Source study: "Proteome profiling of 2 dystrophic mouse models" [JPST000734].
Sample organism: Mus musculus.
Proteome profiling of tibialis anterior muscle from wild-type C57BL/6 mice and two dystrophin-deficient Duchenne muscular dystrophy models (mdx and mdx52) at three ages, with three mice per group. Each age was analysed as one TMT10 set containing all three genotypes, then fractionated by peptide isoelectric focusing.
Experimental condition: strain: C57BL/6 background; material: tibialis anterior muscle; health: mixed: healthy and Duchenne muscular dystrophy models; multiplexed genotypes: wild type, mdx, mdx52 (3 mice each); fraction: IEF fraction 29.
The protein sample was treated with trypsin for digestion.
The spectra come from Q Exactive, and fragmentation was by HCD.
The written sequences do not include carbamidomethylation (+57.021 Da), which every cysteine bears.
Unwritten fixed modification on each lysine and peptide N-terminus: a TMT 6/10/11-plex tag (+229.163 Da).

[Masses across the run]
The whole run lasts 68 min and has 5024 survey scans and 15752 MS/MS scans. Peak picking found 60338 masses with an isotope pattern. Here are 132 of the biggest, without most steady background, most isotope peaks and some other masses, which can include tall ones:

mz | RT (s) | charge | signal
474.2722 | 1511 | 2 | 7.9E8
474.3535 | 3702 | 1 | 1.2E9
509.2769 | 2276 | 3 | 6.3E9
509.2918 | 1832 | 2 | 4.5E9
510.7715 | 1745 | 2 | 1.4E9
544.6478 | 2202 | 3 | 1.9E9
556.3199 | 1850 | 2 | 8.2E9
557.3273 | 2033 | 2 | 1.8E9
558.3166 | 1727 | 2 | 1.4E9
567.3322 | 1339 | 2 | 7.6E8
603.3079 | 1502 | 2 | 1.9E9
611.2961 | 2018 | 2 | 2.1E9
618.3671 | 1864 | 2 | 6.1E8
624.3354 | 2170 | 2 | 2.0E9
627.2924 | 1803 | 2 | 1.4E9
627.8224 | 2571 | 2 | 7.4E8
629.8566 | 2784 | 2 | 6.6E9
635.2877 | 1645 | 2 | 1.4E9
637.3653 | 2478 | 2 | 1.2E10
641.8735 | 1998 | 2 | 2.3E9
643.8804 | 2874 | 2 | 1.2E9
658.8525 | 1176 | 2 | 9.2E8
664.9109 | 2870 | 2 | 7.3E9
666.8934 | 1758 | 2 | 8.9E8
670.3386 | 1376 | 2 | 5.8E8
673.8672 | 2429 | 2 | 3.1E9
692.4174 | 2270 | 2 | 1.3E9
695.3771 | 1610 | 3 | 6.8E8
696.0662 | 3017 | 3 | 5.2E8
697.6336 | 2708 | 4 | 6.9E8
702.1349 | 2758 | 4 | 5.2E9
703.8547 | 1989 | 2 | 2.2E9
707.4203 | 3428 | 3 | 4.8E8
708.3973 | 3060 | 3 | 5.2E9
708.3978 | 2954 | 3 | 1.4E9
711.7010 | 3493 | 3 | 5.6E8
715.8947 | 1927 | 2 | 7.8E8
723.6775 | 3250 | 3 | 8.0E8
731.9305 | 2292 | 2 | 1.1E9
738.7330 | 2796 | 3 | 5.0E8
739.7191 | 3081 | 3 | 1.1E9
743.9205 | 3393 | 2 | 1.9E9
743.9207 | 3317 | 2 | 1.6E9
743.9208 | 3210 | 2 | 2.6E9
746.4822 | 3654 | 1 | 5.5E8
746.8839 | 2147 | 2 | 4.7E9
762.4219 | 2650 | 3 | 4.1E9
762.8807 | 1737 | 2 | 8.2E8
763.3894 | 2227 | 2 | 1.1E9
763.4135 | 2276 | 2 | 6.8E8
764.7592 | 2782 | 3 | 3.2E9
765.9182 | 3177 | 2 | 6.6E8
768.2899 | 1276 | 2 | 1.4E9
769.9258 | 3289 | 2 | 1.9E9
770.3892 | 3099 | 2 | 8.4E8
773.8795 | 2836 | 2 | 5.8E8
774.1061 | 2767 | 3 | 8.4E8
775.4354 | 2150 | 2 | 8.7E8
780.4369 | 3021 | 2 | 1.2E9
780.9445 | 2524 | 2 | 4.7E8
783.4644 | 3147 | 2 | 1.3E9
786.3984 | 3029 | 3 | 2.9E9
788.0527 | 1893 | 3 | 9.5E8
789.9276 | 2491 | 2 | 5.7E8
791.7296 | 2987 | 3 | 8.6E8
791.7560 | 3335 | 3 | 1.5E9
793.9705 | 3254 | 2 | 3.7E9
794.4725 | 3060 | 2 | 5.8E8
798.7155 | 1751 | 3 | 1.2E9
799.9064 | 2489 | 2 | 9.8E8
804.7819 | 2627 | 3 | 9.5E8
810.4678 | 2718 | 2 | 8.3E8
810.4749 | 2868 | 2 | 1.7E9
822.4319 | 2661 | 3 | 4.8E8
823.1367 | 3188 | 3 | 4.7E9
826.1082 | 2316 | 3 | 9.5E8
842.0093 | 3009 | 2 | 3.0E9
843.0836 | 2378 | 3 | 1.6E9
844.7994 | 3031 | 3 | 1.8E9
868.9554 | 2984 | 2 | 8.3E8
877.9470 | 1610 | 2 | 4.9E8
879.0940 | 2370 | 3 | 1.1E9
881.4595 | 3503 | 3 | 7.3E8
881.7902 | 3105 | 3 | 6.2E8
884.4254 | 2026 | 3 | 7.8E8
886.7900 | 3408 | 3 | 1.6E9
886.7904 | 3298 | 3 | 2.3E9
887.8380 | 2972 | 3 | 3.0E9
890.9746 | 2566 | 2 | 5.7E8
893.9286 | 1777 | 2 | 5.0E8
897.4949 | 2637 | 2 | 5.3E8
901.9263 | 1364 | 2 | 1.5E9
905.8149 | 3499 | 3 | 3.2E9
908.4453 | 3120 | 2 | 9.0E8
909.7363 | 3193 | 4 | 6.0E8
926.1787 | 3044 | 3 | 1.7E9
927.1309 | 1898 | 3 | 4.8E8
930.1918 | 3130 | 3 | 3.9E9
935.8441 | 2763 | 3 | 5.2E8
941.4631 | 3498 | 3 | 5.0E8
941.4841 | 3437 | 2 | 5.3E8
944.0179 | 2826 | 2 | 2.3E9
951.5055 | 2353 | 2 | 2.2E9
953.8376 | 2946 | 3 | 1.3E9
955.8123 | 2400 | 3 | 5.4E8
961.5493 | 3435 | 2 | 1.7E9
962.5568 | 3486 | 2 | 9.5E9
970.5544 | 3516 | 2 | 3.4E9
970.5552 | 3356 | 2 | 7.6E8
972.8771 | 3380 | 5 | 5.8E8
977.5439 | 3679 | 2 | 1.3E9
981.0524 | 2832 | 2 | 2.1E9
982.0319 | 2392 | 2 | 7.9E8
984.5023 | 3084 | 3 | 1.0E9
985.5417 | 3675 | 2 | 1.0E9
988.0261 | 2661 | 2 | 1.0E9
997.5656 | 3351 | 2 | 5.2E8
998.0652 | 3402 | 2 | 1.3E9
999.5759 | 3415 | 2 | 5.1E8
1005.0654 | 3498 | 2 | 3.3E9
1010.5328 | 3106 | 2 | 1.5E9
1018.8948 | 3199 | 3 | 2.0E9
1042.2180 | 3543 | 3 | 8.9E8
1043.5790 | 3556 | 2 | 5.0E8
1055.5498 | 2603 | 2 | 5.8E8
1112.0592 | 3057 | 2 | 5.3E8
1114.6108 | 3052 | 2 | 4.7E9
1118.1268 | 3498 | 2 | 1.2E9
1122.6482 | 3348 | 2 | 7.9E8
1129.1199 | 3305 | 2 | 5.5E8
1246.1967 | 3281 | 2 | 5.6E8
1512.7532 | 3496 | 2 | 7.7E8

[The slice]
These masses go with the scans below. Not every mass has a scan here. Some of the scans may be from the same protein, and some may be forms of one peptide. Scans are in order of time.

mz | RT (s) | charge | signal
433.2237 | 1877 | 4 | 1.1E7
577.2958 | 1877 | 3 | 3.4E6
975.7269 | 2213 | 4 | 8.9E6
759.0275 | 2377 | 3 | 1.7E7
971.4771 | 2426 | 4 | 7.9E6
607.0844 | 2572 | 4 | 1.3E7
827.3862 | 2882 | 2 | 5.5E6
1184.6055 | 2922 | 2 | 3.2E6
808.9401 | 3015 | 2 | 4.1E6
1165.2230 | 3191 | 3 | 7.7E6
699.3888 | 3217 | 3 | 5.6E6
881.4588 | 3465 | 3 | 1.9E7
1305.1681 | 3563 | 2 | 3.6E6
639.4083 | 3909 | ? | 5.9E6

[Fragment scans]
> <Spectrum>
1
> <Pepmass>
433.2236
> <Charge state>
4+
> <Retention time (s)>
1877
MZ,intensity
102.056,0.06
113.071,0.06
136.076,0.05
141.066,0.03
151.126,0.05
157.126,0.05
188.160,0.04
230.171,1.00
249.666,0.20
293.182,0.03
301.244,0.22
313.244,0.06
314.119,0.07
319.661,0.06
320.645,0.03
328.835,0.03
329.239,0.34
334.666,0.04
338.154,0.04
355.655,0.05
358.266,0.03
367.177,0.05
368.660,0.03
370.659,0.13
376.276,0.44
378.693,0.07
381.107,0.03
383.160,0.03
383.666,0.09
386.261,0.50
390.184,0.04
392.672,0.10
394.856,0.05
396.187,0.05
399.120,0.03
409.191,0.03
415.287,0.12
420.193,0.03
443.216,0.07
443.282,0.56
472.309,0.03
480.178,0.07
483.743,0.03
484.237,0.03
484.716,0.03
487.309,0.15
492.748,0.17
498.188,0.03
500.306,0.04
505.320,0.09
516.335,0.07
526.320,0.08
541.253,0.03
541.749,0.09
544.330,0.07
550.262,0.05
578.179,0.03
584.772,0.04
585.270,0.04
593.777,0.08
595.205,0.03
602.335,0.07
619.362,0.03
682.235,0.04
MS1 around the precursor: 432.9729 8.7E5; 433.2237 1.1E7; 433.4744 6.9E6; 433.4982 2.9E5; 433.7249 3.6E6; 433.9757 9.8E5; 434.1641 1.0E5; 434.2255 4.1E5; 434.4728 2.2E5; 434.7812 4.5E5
Proposed peptide: VGGTSDVEVNEK with a calcium ion in place of two protons (+37.947 Da) (unlocalised), probability 90%
Matched peaks: 102.056 (immonium E) | 230.171 (whole tag) | 301.244 (a1) | 329.239 (b1) | 358.266 (a2) | 376.276 (y1) | 381.107 (internal E[+37.9469]VN) | 386.261 (b2) | 415.287 (a3) | 443.216 (y5^2) | 443.282 (b3) | 480.178 (internal VE[+37.9469]VN) | 483.743 (y6-H2O^2) | 484.237 (y6-NH3^2) | 487.309 (y2-H2O) | 492.748 (y6^2) | 505.320 (y2) | 516.335 (a4) | 526.320 (b4-H2O) | 541.253 (y7-H2O^2) | 541.749 (y7-NH3^2) | 544.330 (b4) | 550.262 (y7^2) | 584.772 (y8-H2O^2) | 585.270 (y8-NH3^2) | 593.777 (y8^2) | 602.335 (y3-NH3) | 619.362 (y3)

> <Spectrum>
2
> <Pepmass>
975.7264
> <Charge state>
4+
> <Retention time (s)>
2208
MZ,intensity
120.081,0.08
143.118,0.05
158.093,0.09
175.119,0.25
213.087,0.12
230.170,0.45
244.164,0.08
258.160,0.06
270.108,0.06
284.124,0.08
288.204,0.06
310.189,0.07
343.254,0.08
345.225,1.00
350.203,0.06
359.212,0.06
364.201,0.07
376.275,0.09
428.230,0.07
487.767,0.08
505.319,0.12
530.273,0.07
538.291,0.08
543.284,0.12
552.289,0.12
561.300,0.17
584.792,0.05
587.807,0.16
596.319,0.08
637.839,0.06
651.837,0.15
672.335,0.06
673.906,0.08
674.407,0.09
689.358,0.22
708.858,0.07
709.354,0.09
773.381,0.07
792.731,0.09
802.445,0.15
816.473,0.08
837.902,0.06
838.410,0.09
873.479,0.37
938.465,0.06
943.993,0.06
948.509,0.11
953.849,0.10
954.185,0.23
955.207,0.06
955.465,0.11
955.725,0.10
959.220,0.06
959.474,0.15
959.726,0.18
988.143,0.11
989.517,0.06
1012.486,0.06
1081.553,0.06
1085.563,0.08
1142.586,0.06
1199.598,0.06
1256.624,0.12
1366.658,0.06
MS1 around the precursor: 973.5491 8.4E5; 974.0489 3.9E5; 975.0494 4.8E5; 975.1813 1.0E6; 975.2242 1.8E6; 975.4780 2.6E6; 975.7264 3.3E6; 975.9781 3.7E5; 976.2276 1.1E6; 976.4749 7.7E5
Proposed peptide: ERM[+15.9949]EQFTAQNEEEKTGGMAGGGPDALQTDGLR as its M+2 isotope, probability 85%
Matched peaks: 120.081 (immonium F) | 158.093 (y1-NH3) | 175.119 (y1) | 213.087 (internal PD) | 230.170 (whole tag) | 258.160 (b2^2) | 270.108 (internal GPD) | 284.124 (internal PDA) | 288.204 (y2) | 345.225 (y3) | 359.212 (b1) | 543.284 (y10^2) | 561.300 (y5) | 672.335 (y6-NH3) | 689.358 (y6) | 773.381 (b4-H2O) | 802.445 (y7) | 873.479 (y8) | 959.220 (p-CH4SO^4) | 959.474 (p-CH4SO^4+i) | 959.726 (p-CH4SO^4+2i) | 1085.563 (y10) | 1142.586 (y11) | 1199.598 (y12) | 1256.624 (y13) | 1366.658 (b9)

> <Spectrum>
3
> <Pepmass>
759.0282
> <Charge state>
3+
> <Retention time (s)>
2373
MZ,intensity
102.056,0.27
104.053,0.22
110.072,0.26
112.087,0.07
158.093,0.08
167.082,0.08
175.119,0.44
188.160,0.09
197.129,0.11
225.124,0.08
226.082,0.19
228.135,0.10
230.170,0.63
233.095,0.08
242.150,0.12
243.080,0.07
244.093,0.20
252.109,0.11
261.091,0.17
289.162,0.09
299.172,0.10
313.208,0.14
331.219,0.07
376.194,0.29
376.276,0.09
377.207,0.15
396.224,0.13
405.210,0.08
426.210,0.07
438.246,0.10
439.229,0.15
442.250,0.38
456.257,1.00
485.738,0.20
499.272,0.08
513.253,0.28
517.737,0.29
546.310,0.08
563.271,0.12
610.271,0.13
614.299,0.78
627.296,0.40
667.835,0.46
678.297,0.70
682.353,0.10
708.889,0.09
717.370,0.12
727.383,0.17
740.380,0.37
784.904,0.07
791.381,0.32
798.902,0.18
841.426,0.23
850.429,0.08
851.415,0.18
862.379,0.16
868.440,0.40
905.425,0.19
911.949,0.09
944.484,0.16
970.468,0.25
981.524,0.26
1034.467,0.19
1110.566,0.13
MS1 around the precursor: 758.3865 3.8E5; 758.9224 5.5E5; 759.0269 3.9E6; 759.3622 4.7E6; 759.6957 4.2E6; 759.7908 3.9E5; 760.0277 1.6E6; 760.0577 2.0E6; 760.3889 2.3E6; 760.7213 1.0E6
Proposed peptide: M[+15.9949]EGDLNEMEIQLNHSNR, probability 99%
Matched peaks: 102.056 (immonium E) | 104.053 (immonium M) | 110.072 (immonium H) | 112.087 (immonium R-NH3) | 158.093 (y1-NH3) | 175.119 (y1) | 230.170 (whole tag) | 289.162 (y2) | 376.194 (y3) | 377.207 (b1) | 426.210 (y7-NH3^2) | 442.250 (b2-CH4SO) | 499.272 (b3-CH4SO) | 513.253 (y4) | 563.271 (b3) | 610.271 (y5-NH3) | 614.299 (b4-CH4SO) | 627.296 (y5) | 678.297 (b4) | 727.383 (b5-CH4SO) | 740.380 (y6) | 791.381 (b5) | 841.426 (b6-CH4SO) | 850.429 (y7-H2O) | 851.415 (y7-NH3) | 868.440 (y7) | 905.425 (b6) | 970.468 (b7-CH4SO) | 981.524 (y8) | 1034.467 (b7) | 1110.566 (y9)

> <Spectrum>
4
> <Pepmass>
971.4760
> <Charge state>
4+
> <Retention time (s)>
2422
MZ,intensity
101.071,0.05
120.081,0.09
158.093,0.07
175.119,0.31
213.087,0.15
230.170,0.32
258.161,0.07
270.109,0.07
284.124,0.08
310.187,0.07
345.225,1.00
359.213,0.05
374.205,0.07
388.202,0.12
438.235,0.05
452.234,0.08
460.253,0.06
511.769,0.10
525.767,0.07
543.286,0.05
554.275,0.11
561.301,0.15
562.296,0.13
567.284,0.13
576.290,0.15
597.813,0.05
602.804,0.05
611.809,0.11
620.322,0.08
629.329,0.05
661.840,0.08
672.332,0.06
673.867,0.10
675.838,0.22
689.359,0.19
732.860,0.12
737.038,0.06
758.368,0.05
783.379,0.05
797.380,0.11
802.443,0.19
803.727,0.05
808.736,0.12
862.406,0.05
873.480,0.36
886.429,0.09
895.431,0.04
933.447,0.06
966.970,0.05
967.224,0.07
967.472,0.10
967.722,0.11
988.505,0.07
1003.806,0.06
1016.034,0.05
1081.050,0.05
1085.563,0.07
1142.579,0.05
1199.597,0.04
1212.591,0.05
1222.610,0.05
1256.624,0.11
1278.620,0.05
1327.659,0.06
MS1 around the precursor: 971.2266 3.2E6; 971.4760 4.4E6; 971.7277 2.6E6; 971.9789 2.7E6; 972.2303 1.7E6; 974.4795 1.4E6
Proposed peptide: ERMEQFTAQNEEEKTGGMAGGGPDALQTDGLR as its M+1 isotope, probability 99%
Matched peaks: 101.071 (immonium Q) | 120.081 (immonium F) | 158.093 (y1-NH3) | 175.119 (y1) | 213.087 (internal PD) | 230.170 (whole tag) | 258.161 (b2^2) | 270.109 (internal GPD) | 284.124 (internal PDA) | 345.225 (y3) | 359.213 (b1) | 388.202 (b4^2) | 452.234 (b5^2) | 460.253 (y4) | 525.767 (b6^2) | 543.286 (y10^2) | 561.301 (y5) | 567.284 (b7-H2O^2) | 576.290 (b7^2) | 602.804 (b8-H2O^2) | 611.809 (b8^2) | 629.329 (b3-NH3) | 672.332 (y6-NH3) | 675.838 (b9^2) | 689.359 (y6) | 732.860 (b10^2) | 737.038 (b14^3) | 758.368 (y16^2) | 797.380 (b11^2) | 802.443 (y7) | 808.736 (b17^3) | 873.480 (y8) | 886.429 (b5-NH3) | 966.970 (p-NH3^4) | 967.224 (p-NH3^4+i) | 967.472 (p-NH3^4+2i) | 967.722 (p-NH3^4+3i) | 988.505 (y9) | 1003.806 (b24^3) | 1016.034 (y19^2) | 1085.563 (y10) | 1142.579 (y11) | 1199.597 (y12) | 1212.591 (b17^2) | 1222.610 (b8) | 1256.624 (y13) | 1327.659 (y14)

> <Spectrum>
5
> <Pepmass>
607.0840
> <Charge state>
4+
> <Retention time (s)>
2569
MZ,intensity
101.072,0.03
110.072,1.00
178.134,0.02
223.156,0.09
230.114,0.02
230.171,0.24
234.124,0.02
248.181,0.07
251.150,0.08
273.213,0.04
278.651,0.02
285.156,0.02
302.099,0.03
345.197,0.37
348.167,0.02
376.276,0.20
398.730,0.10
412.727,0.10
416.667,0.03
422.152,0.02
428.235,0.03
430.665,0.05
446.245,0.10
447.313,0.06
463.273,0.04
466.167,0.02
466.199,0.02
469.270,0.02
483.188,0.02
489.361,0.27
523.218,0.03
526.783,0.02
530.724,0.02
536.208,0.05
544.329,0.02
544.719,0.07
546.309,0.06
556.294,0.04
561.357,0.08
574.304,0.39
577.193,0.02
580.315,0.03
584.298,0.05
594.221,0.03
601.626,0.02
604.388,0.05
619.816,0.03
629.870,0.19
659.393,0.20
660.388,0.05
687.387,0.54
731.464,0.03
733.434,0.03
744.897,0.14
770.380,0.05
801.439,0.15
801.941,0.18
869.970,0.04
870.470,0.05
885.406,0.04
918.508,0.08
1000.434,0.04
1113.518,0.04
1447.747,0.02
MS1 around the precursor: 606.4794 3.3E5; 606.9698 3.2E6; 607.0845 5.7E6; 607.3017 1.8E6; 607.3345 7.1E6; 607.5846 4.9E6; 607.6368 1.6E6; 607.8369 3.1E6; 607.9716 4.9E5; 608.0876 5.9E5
Proposed peptide: DTQLHLDDALRGQEDLK, probability 99%
Matched peaks: 101.072 (immonium Q) | 110.072 (immonium H) | 223.156 (internal LH-CO) | 230.114 (internal TQ) | 230.171 (whole tag) | 251.150 (internal LH) | 302.099 (internal DDA) | 345.197 (b1) | 376.276 (y1) | 412.727 (b5^2) | 428.235 (b2-H2O) | 446.245 (b2) | 469.270 (b6^2) | 489.361 (y2) | 526.783 (b7^2) | 546.309 (a3) | 556.294 (b3-H2O) | 574.304 (b3) | 580.315 (y13^3) | 584.298 (b8^2) | 604.388 (y3) | 619.816 (b9^2) | 629.870 (y9^2) | 659.393 (a4) | 687.387 (b4) | 733.434 (y4) | 744.897 (y11^2) | 801.439 (y12^2) | 801.941 (y12^2+i) | 869.970 (y13^2) | 870.470 (y13^2+i) | 918.508 (y6)

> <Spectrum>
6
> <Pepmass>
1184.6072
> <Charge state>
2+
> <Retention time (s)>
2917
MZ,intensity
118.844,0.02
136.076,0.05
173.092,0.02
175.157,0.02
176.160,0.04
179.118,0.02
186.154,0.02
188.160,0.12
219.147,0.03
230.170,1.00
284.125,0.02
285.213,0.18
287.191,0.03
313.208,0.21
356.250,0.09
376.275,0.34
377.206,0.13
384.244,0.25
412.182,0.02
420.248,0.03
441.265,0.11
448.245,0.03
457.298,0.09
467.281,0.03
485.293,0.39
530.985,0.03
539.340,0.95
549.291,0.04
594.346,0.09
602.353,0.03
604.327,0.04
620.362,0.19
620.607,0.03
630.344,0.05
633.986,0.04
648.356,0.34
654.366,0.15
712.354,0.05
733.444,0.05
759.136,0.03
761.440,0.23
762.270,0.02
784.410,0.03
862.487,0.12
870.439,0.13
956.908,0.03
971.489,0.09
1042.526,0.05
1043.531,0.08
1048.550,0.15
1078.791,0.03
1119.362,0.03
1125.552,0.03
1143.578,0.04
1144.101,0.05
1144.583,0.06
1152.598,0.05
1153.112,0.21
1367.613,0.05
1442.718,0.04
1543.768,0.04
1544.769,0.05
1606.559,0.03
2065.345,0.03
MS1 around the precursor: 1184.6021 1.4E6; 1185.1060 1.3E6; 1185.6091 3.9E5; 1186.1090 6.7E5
Proposed peptide: M[+15.9949]ATYLTGELTATSEDYK, probability 99%
Matched peaks: 136.076 (immonium Y) | 230.170 (whole tag) | 376.275 (y1) | 377.206 (b1) | 384.244 (b2-CH4SO) | 420.248 (a2) | 448.245 (b2) | 485.293 (b3-CH4SO) | 539.340 (y2) | 549.291 (b3) | 648.356 (b4-CH4SO) | 654.366 (y3) | 712.354 (b4) | 761.440 (b5-CH4SO) | 862.487 (b6-CH4SO) | 870.439 (y5) | 971.489 (y6) | 1042.526 (y7) | 1048.550 (b8-CH4SO) | 1143.578 (y8) | 1152.598 (p-CH4SO^2) | 1442.718 (y11) | 1543.768 (y12) | 1544.769 (y12+i)

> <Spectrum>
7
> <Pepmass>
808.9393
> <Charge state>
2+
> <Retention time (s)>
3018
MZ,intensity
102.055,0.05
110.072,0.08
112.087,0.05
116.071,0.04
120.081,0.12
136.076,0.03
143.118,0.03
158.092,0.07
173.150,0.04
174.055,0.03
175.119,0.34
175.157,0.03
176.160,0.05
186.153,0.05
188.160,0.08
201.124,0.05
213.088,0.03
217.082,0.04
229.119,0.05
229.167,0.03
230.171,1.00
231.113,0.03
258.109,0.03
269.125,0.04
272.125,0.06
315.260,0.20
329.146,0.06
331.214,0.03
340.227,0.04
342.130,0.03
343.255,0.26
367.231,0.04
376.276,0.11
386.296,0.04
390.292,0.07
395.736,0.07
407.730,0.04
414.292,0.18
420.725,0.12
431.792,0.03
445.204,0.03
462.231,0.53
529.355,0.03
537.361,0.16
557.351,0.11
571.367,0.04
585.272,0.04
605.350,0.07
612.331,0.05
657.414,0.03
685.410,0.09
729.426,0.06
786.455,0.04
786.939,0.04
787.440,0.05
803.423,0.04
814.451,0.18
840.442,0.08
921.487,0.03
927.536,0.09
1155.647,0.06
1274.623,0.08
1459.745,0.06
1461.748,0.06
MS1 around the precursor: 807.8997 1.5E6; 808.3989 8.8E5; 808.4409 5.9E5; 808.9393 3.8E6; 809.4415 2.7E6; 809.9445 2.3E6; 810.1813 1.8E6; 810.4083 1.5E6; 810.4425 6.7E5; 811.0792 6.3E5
Proposed peptide: IAE[+14.0157]QELLDASER, probability 90%
Matched peaks: 102.055 (immonium E) | 112.087 (immonium R-NH3) | 158.092 (y1-NH3) | 175.119 (y1) | 201.124 (internal LD-CO) | 217.082 (internal SE) | 229.119 (internal LD) | 230.171 (whole tag) | 258.109 (internal QE) | 272.125 (internal E[+14.0157]Q) | 315.260 (a1) | 343.255 (b1) | 386.296 (a2) | 414.292 (b2) | 445.204 (y4-NH3) | 462.231 (y4) | 529.355 (a3) | 557.351 (b3) | 657.414 (a4) | 685.410 (b4) | 786.455 (a5) | 803.423 (y7) | 814.451 (b5) | 927.536 (b6) | 1155.647 (b8) | 1274.623 (y11)

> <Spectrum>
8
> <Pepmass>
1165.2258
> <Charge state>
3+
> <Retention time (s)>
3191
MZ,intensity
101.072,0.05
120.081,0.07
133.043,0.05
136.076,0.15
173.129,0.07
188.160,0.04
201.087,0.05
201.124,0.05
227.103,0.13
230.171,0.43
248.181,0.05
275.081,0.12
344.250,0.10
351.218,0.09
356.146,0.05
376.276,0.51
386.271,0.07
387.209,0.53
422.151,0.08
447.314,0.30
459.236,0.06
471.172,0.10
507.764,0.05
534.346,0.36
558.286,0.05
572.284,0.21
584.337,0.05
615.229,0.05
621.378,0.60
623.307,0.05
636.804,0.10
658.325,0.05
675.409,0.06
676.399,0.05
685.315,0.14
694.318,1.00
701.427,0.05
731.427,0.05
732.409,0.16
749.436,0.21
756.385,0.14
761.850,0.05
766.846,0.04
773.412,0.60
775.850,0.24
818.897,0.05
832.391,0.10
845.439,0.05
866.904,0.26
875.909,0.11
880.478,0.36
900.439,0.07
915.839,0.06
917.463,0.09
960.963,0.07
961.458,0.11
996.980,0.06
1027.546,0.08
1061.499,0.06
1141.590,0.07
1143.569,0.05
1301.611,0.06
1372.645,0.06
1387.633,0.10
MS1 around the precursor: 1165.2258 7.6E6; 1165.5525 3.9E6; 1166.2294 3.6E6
Proposed peptide: RGTGGDSGPEEDYLSLGAEACNFMQSSAK as its M+1 isotope, probability 99%
Matched peaks: 101.072 (immonium Q) | 120.081 (immonium F) | 133.043 (immonium C(cam)) | 136.076 (immonium Y) | 173.129 (internal LS-CO) | 201.087 (internal AE) | 201.124 (internal LS) | 227.103 (internal PE) | 230.171 (whole tag) | 275.081 (internal CN) | 356.146 (internal PEE) | 376.276 (y1) | 386.271 (b1) | 387.209 (b6^2) | 422.151 (internal CNF) | 447.314 (y2) | 459.236 (b8^2) | 471.172 (internal PEED) | 507.764 (b9^2) | 534.346 (y3) | 572.284 (b10^2) | 584.337 (b4-NH3) | 621.378 (y4) | 636.804 (b11^2) | 685.315 (b12-H2O^2) | 694.318 (b12^2) | 731.427 (y5-H2O) | 732.409 (y5-NH3) | 749.436 (y5) | 756.385 (b6-NH3) | 766.846 (b13-H2O^2) | 773.412 (b6) | 775.850 (b13^2) | 832.391 (b14^2) | 866.904 (b15-H2O^2) | 875.909 (b15^2) | 880.478 (y6) | 900.439 (b8-NH3) | 917.463 (b8) | 960.963 (b17^2) | 961.458 (b17^2+i) | 1027.546 (y7) | 1141.590 (y8) | 1143.569 (b10) | 1301.611 (y9) | 1372.645 (y10) | 1387.633 (b12)

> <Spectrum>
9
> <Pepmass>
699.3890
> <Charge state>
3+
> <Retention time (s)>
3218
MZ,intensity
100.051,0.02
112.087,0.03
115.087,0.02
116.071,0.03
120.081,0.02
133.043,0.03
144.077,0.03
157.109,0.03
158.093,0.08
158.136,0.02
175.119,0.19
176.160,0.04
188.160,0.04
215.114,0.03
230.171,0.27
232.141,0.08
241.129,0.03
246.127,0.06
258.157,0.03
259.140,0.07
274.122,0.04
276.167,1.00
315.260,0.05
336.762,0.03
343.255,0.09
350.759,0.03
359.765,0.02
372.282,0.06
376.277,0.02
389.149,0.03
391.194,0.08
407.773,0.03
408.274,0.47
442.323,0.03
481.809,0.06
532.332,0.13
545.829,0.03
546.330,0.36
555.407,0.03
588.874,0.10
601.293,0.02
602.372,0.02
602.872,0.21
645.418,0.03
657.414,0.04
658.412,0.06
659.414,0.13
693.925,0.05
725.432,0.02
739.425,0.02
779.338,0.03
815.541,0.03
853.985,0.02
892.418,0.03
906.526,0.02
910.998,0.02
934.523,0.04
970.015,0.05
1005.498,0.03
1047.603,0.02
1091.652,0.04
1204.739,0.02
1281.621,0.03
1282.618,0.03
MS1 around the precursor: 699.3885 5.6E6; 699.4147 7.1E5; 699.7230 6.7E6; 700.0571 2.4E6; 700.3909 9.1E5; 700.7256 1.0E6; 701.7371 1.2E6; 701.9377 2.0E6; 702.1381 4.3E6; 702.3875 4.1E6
Proposed peptide: LKDFELLCLDDTR, probability 99%
Matched peaks: 112.087 (immonium R-NH3) | 120.081 (immonium F) | 133.043 (immonium C(cam)) | 157.109 (y1-H2O) | 158.093 (y1-NH3) | 175.119 (y1) | 230.171 (whole tag) | 246.127 (internal LC-CO) | 258.157 (y2-H2O) | 259.140 (y2-NH3) | 274.122 (internal LC) | 276.167 (y2) | 315.260 (a1) | 343.255 (b1) | 350.759 (b2^2) | 389.149 (internal CLD) | 391.194 (y3) | 408.274 (b3^2) | 481.809 (b4^2) | 546.330 (b5^2) | 601.293 (y5-H2O) | 602.872 (b6^2) | 659.414 (b7^2) | 739.425 (b8^2) | 779.338 (y6) | 815.541 (b3) | 892.418 (y7) | 910.998 (b11^2) | 1005.498 (y8) | 1091.652 (b5) | 1204.739 (b6) | 1281.621 (y10) | 1282.618 (y10+i)

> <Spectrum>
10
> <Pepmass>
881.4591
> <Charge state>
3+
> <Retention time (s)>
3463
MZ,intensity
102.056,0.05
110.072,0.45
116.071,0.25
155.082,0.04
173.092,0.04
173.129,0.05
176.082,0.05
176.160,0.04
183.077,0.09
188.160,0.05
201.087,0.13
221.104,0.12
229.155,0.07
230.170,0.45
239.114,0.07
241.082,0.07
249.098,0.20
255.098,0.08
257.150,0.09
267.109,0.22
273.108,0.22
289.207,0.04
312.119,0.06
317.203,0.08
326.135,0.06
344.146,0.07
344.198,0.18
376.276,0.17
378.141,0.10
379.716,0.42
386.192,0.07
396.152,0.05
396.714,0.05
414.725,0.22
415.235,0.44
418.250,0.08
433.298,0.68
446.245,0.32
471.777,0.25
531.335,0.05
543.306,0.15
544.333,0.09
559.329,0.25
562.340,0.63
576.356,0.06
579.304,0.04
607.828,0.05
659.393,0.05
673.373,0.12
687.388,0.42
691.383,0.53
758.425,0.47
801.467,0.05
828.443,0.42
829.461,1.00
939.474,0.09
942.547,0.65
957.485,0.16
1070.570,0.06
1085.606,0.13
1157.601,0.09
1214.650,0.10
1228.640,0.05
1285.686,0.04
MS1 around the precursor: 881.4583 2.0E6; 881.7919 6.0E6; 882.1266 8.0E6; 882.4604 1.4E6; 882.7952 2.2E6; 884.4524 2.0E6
Proposed peptide: SELQAALE[+14.0157]EAEASLEHEEGK, probability 90%
Matched peaks: 102.056 (immonium E) | 110.072 (immonium H) | 173.092 (internal EA-CO) | 183.077 (internal EA-H2O) | 201.087 (internal EA) | 229.155 (internal LE[+14.0157]-CO) | 230.170 (whole tag) | 239.114 (internal EH-CO) | 249.098 (internal EH-H2O) | 255.098 (internal E[+14.0157]E-H2O) | 257.150 (internal LE[+14.0157]) | 267.109 (internal EH) | 273.108 (internal E[+14.0157]E) | 289.207 (a1) | 317.203 (b1) | 326.135 (internal E[+14.0157]EA-H2O) | 344.146 (internal E[+14.0157]EA) | 376.276 (y1) | 378.141 (internal EHE-H2O) | 386.192 (internal LE[+14.0157]E) | 396.152 (internal EHE) | 414.725 (y5^2) | 418.250 (a2) | 433.298 (y2) | 446.245 (b2) | 531.335 (a3) | 544.333 (y3-H2O) | 559.329 (b3) | 562.340 (y3) | 579.304 (y8^2) | 659.393 (a4) | 673.373 (y4-H2O) | 687.388 (b4) | 691.383 (y4) | 758.425 (b5) | 801.467 (a6) | 828.443 (y5) | 829.461 (b6) | 939.474 (y6-H2O) | 942.547 (b7) | 957.485 (y6) | 1070.570 (y7) | 1085.606 (b8) | 1157.601 (y8) | 1214.650 (b9) | 1228.640 (y9) | 1285.686 (b10)

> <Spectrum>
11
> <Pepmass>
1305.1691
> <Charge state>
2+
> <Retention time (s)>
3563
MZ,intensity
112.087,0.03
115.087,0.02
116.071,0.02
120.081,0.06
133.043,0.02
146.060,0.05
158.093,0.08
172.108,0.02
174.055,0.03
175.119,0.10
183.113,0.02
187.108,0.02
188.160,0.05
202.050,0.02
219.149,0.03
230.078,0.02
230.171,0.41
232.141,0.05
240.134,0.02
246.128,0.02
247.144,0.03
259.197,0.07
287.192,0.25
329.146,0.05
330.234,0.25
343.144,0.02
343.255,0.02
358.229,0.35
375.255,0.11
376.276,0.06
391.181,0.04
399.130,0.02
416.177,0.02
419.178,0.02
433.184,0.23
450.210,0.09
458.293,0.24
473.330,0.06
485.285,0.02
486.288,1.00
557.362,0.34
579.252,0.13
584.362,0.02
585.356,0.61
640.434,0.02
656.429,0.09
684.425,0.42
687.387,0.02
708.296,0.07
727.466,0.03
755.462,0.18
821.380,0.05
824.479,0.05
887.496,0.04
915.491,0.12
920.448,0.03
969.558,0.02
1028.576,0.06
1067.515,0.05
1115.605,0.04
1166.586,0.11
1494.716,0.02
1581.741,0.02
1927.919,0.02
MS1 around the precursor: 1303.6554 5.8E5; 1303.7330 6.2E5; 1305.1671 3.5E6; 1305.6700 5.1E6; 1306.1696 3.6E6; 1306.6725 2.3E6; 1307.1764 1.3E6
Proposed peptide: GAQVVACLSVNDVFVIEEW[+31.9898]GR, probability 90%
Matched peaks: 112.087 (immonium R-NH3) | 120.081 (immonium F) | 133.043 (immonium C(cam)) | 158.093 (y1-NH3) | 175.119 (y1) | 187.108 (internal SV) | 219.149 (internal VF-CO) | 230.078 (internal ND) | 230.171 (whole tag) | 232.141 (y2) | 247.144 (internal VF) | 259.197 (a1) | 287.192 (b1) | 329.146 (internal VND) | 330.234 (a2) | 358.229 (b2) | 416.177 (internal SVND) | 433.184 (y3-NH3) | 450.210 (y3) | 458.293 (a3) | 486.288 (b3) | 557.362 (a4) | 579.252 (y4) | 585.356 (b4) | 656.429 (a5) | 684.425 (b5) | 708.296 (y5) | 727.466 (a6) | 755.462 (b6) | 821.380 (y6) | 887.496 (a7) | 915.491 (b7) | 920.448 (y7) | 1028.576 (b8) | 1067.515 (y8) | 1115.605 (b9) | 1166.586 (y9) | 1494.716 (y12)

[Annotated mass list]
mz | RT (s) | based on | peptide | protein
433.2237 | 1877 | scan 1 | VGGTSDVEVNEK plus a calcium ion in place of two protons (+37.947 Da), site not determined | Hspd1
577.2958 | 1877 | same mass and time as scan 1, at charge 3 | VGGTSDVEVNEK plus a calcium ion in place of two protons (+37.947 Da), site not determined | Hspd1
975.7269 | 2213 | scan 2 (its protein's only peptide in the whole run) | ERM[+15.9949]EQFTAQNEEEKTGGMAGGGPDALQTDGLR as its M+2 isotope | Synpo2 (rests on one peptide)
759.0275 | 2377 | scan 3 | M[+15.9949]EGDLNEMEIQLNHSNR | Myh1 (or a close relative)
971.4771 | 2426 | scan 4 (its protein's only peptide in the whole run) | ERMEQFTAQNEEEKTGGMAGGGPDALQTDGLR as its M+1 isotope | Synpo2 (rests on one peptide)
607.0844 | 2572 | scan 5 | DTQLHLDDALRGQEDLK | Myh1 (or a close relative)
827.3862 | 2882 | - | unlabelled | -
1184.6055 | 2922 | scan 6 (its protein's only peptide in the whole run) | M[+15.9949]ATYLTGELTATSEDYK | Bloc1s2 (rests on one peptide)
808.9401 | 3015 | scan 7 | IAE[+14.0157]QELLDASER | Myh1 (or a close relative)
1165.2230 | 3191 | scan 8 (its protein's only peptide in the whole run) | RGTGGDSGPEEDYLSLGAEACNFMQSSAK as its M+1 isotope | Synpo2 (rests on one peptide)
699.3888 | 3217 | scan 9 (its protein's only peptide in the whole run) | LKDFELLCLDDTR | Ltf (rests on one peptide)
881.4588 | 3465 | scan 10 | SELQAALE[+14.0157]EAEASLEHEEGK | Myh1
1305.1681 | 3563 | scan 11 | GAQVVACLSVNDVFVIEEW[+31.9898]GR | Prdx5
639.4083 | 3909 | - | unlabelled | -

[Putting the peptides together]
- Scans 2, 4 and 8: 2 peptides of Synaptopodin-2 (Synpo2, Q91YE8). These scans cover residues 493-524 and 713-741 of its 1087 residues.
- Scans 3, 5, 7 and 10: 4 peptides of Myosin-1 (Myh1, Q5SX40). These scans cover residues 1545-1564, 1625-1641, 1659-1675 and 1708-1719 of its 1942 residues. 3 of the peptides could also come from a close relative.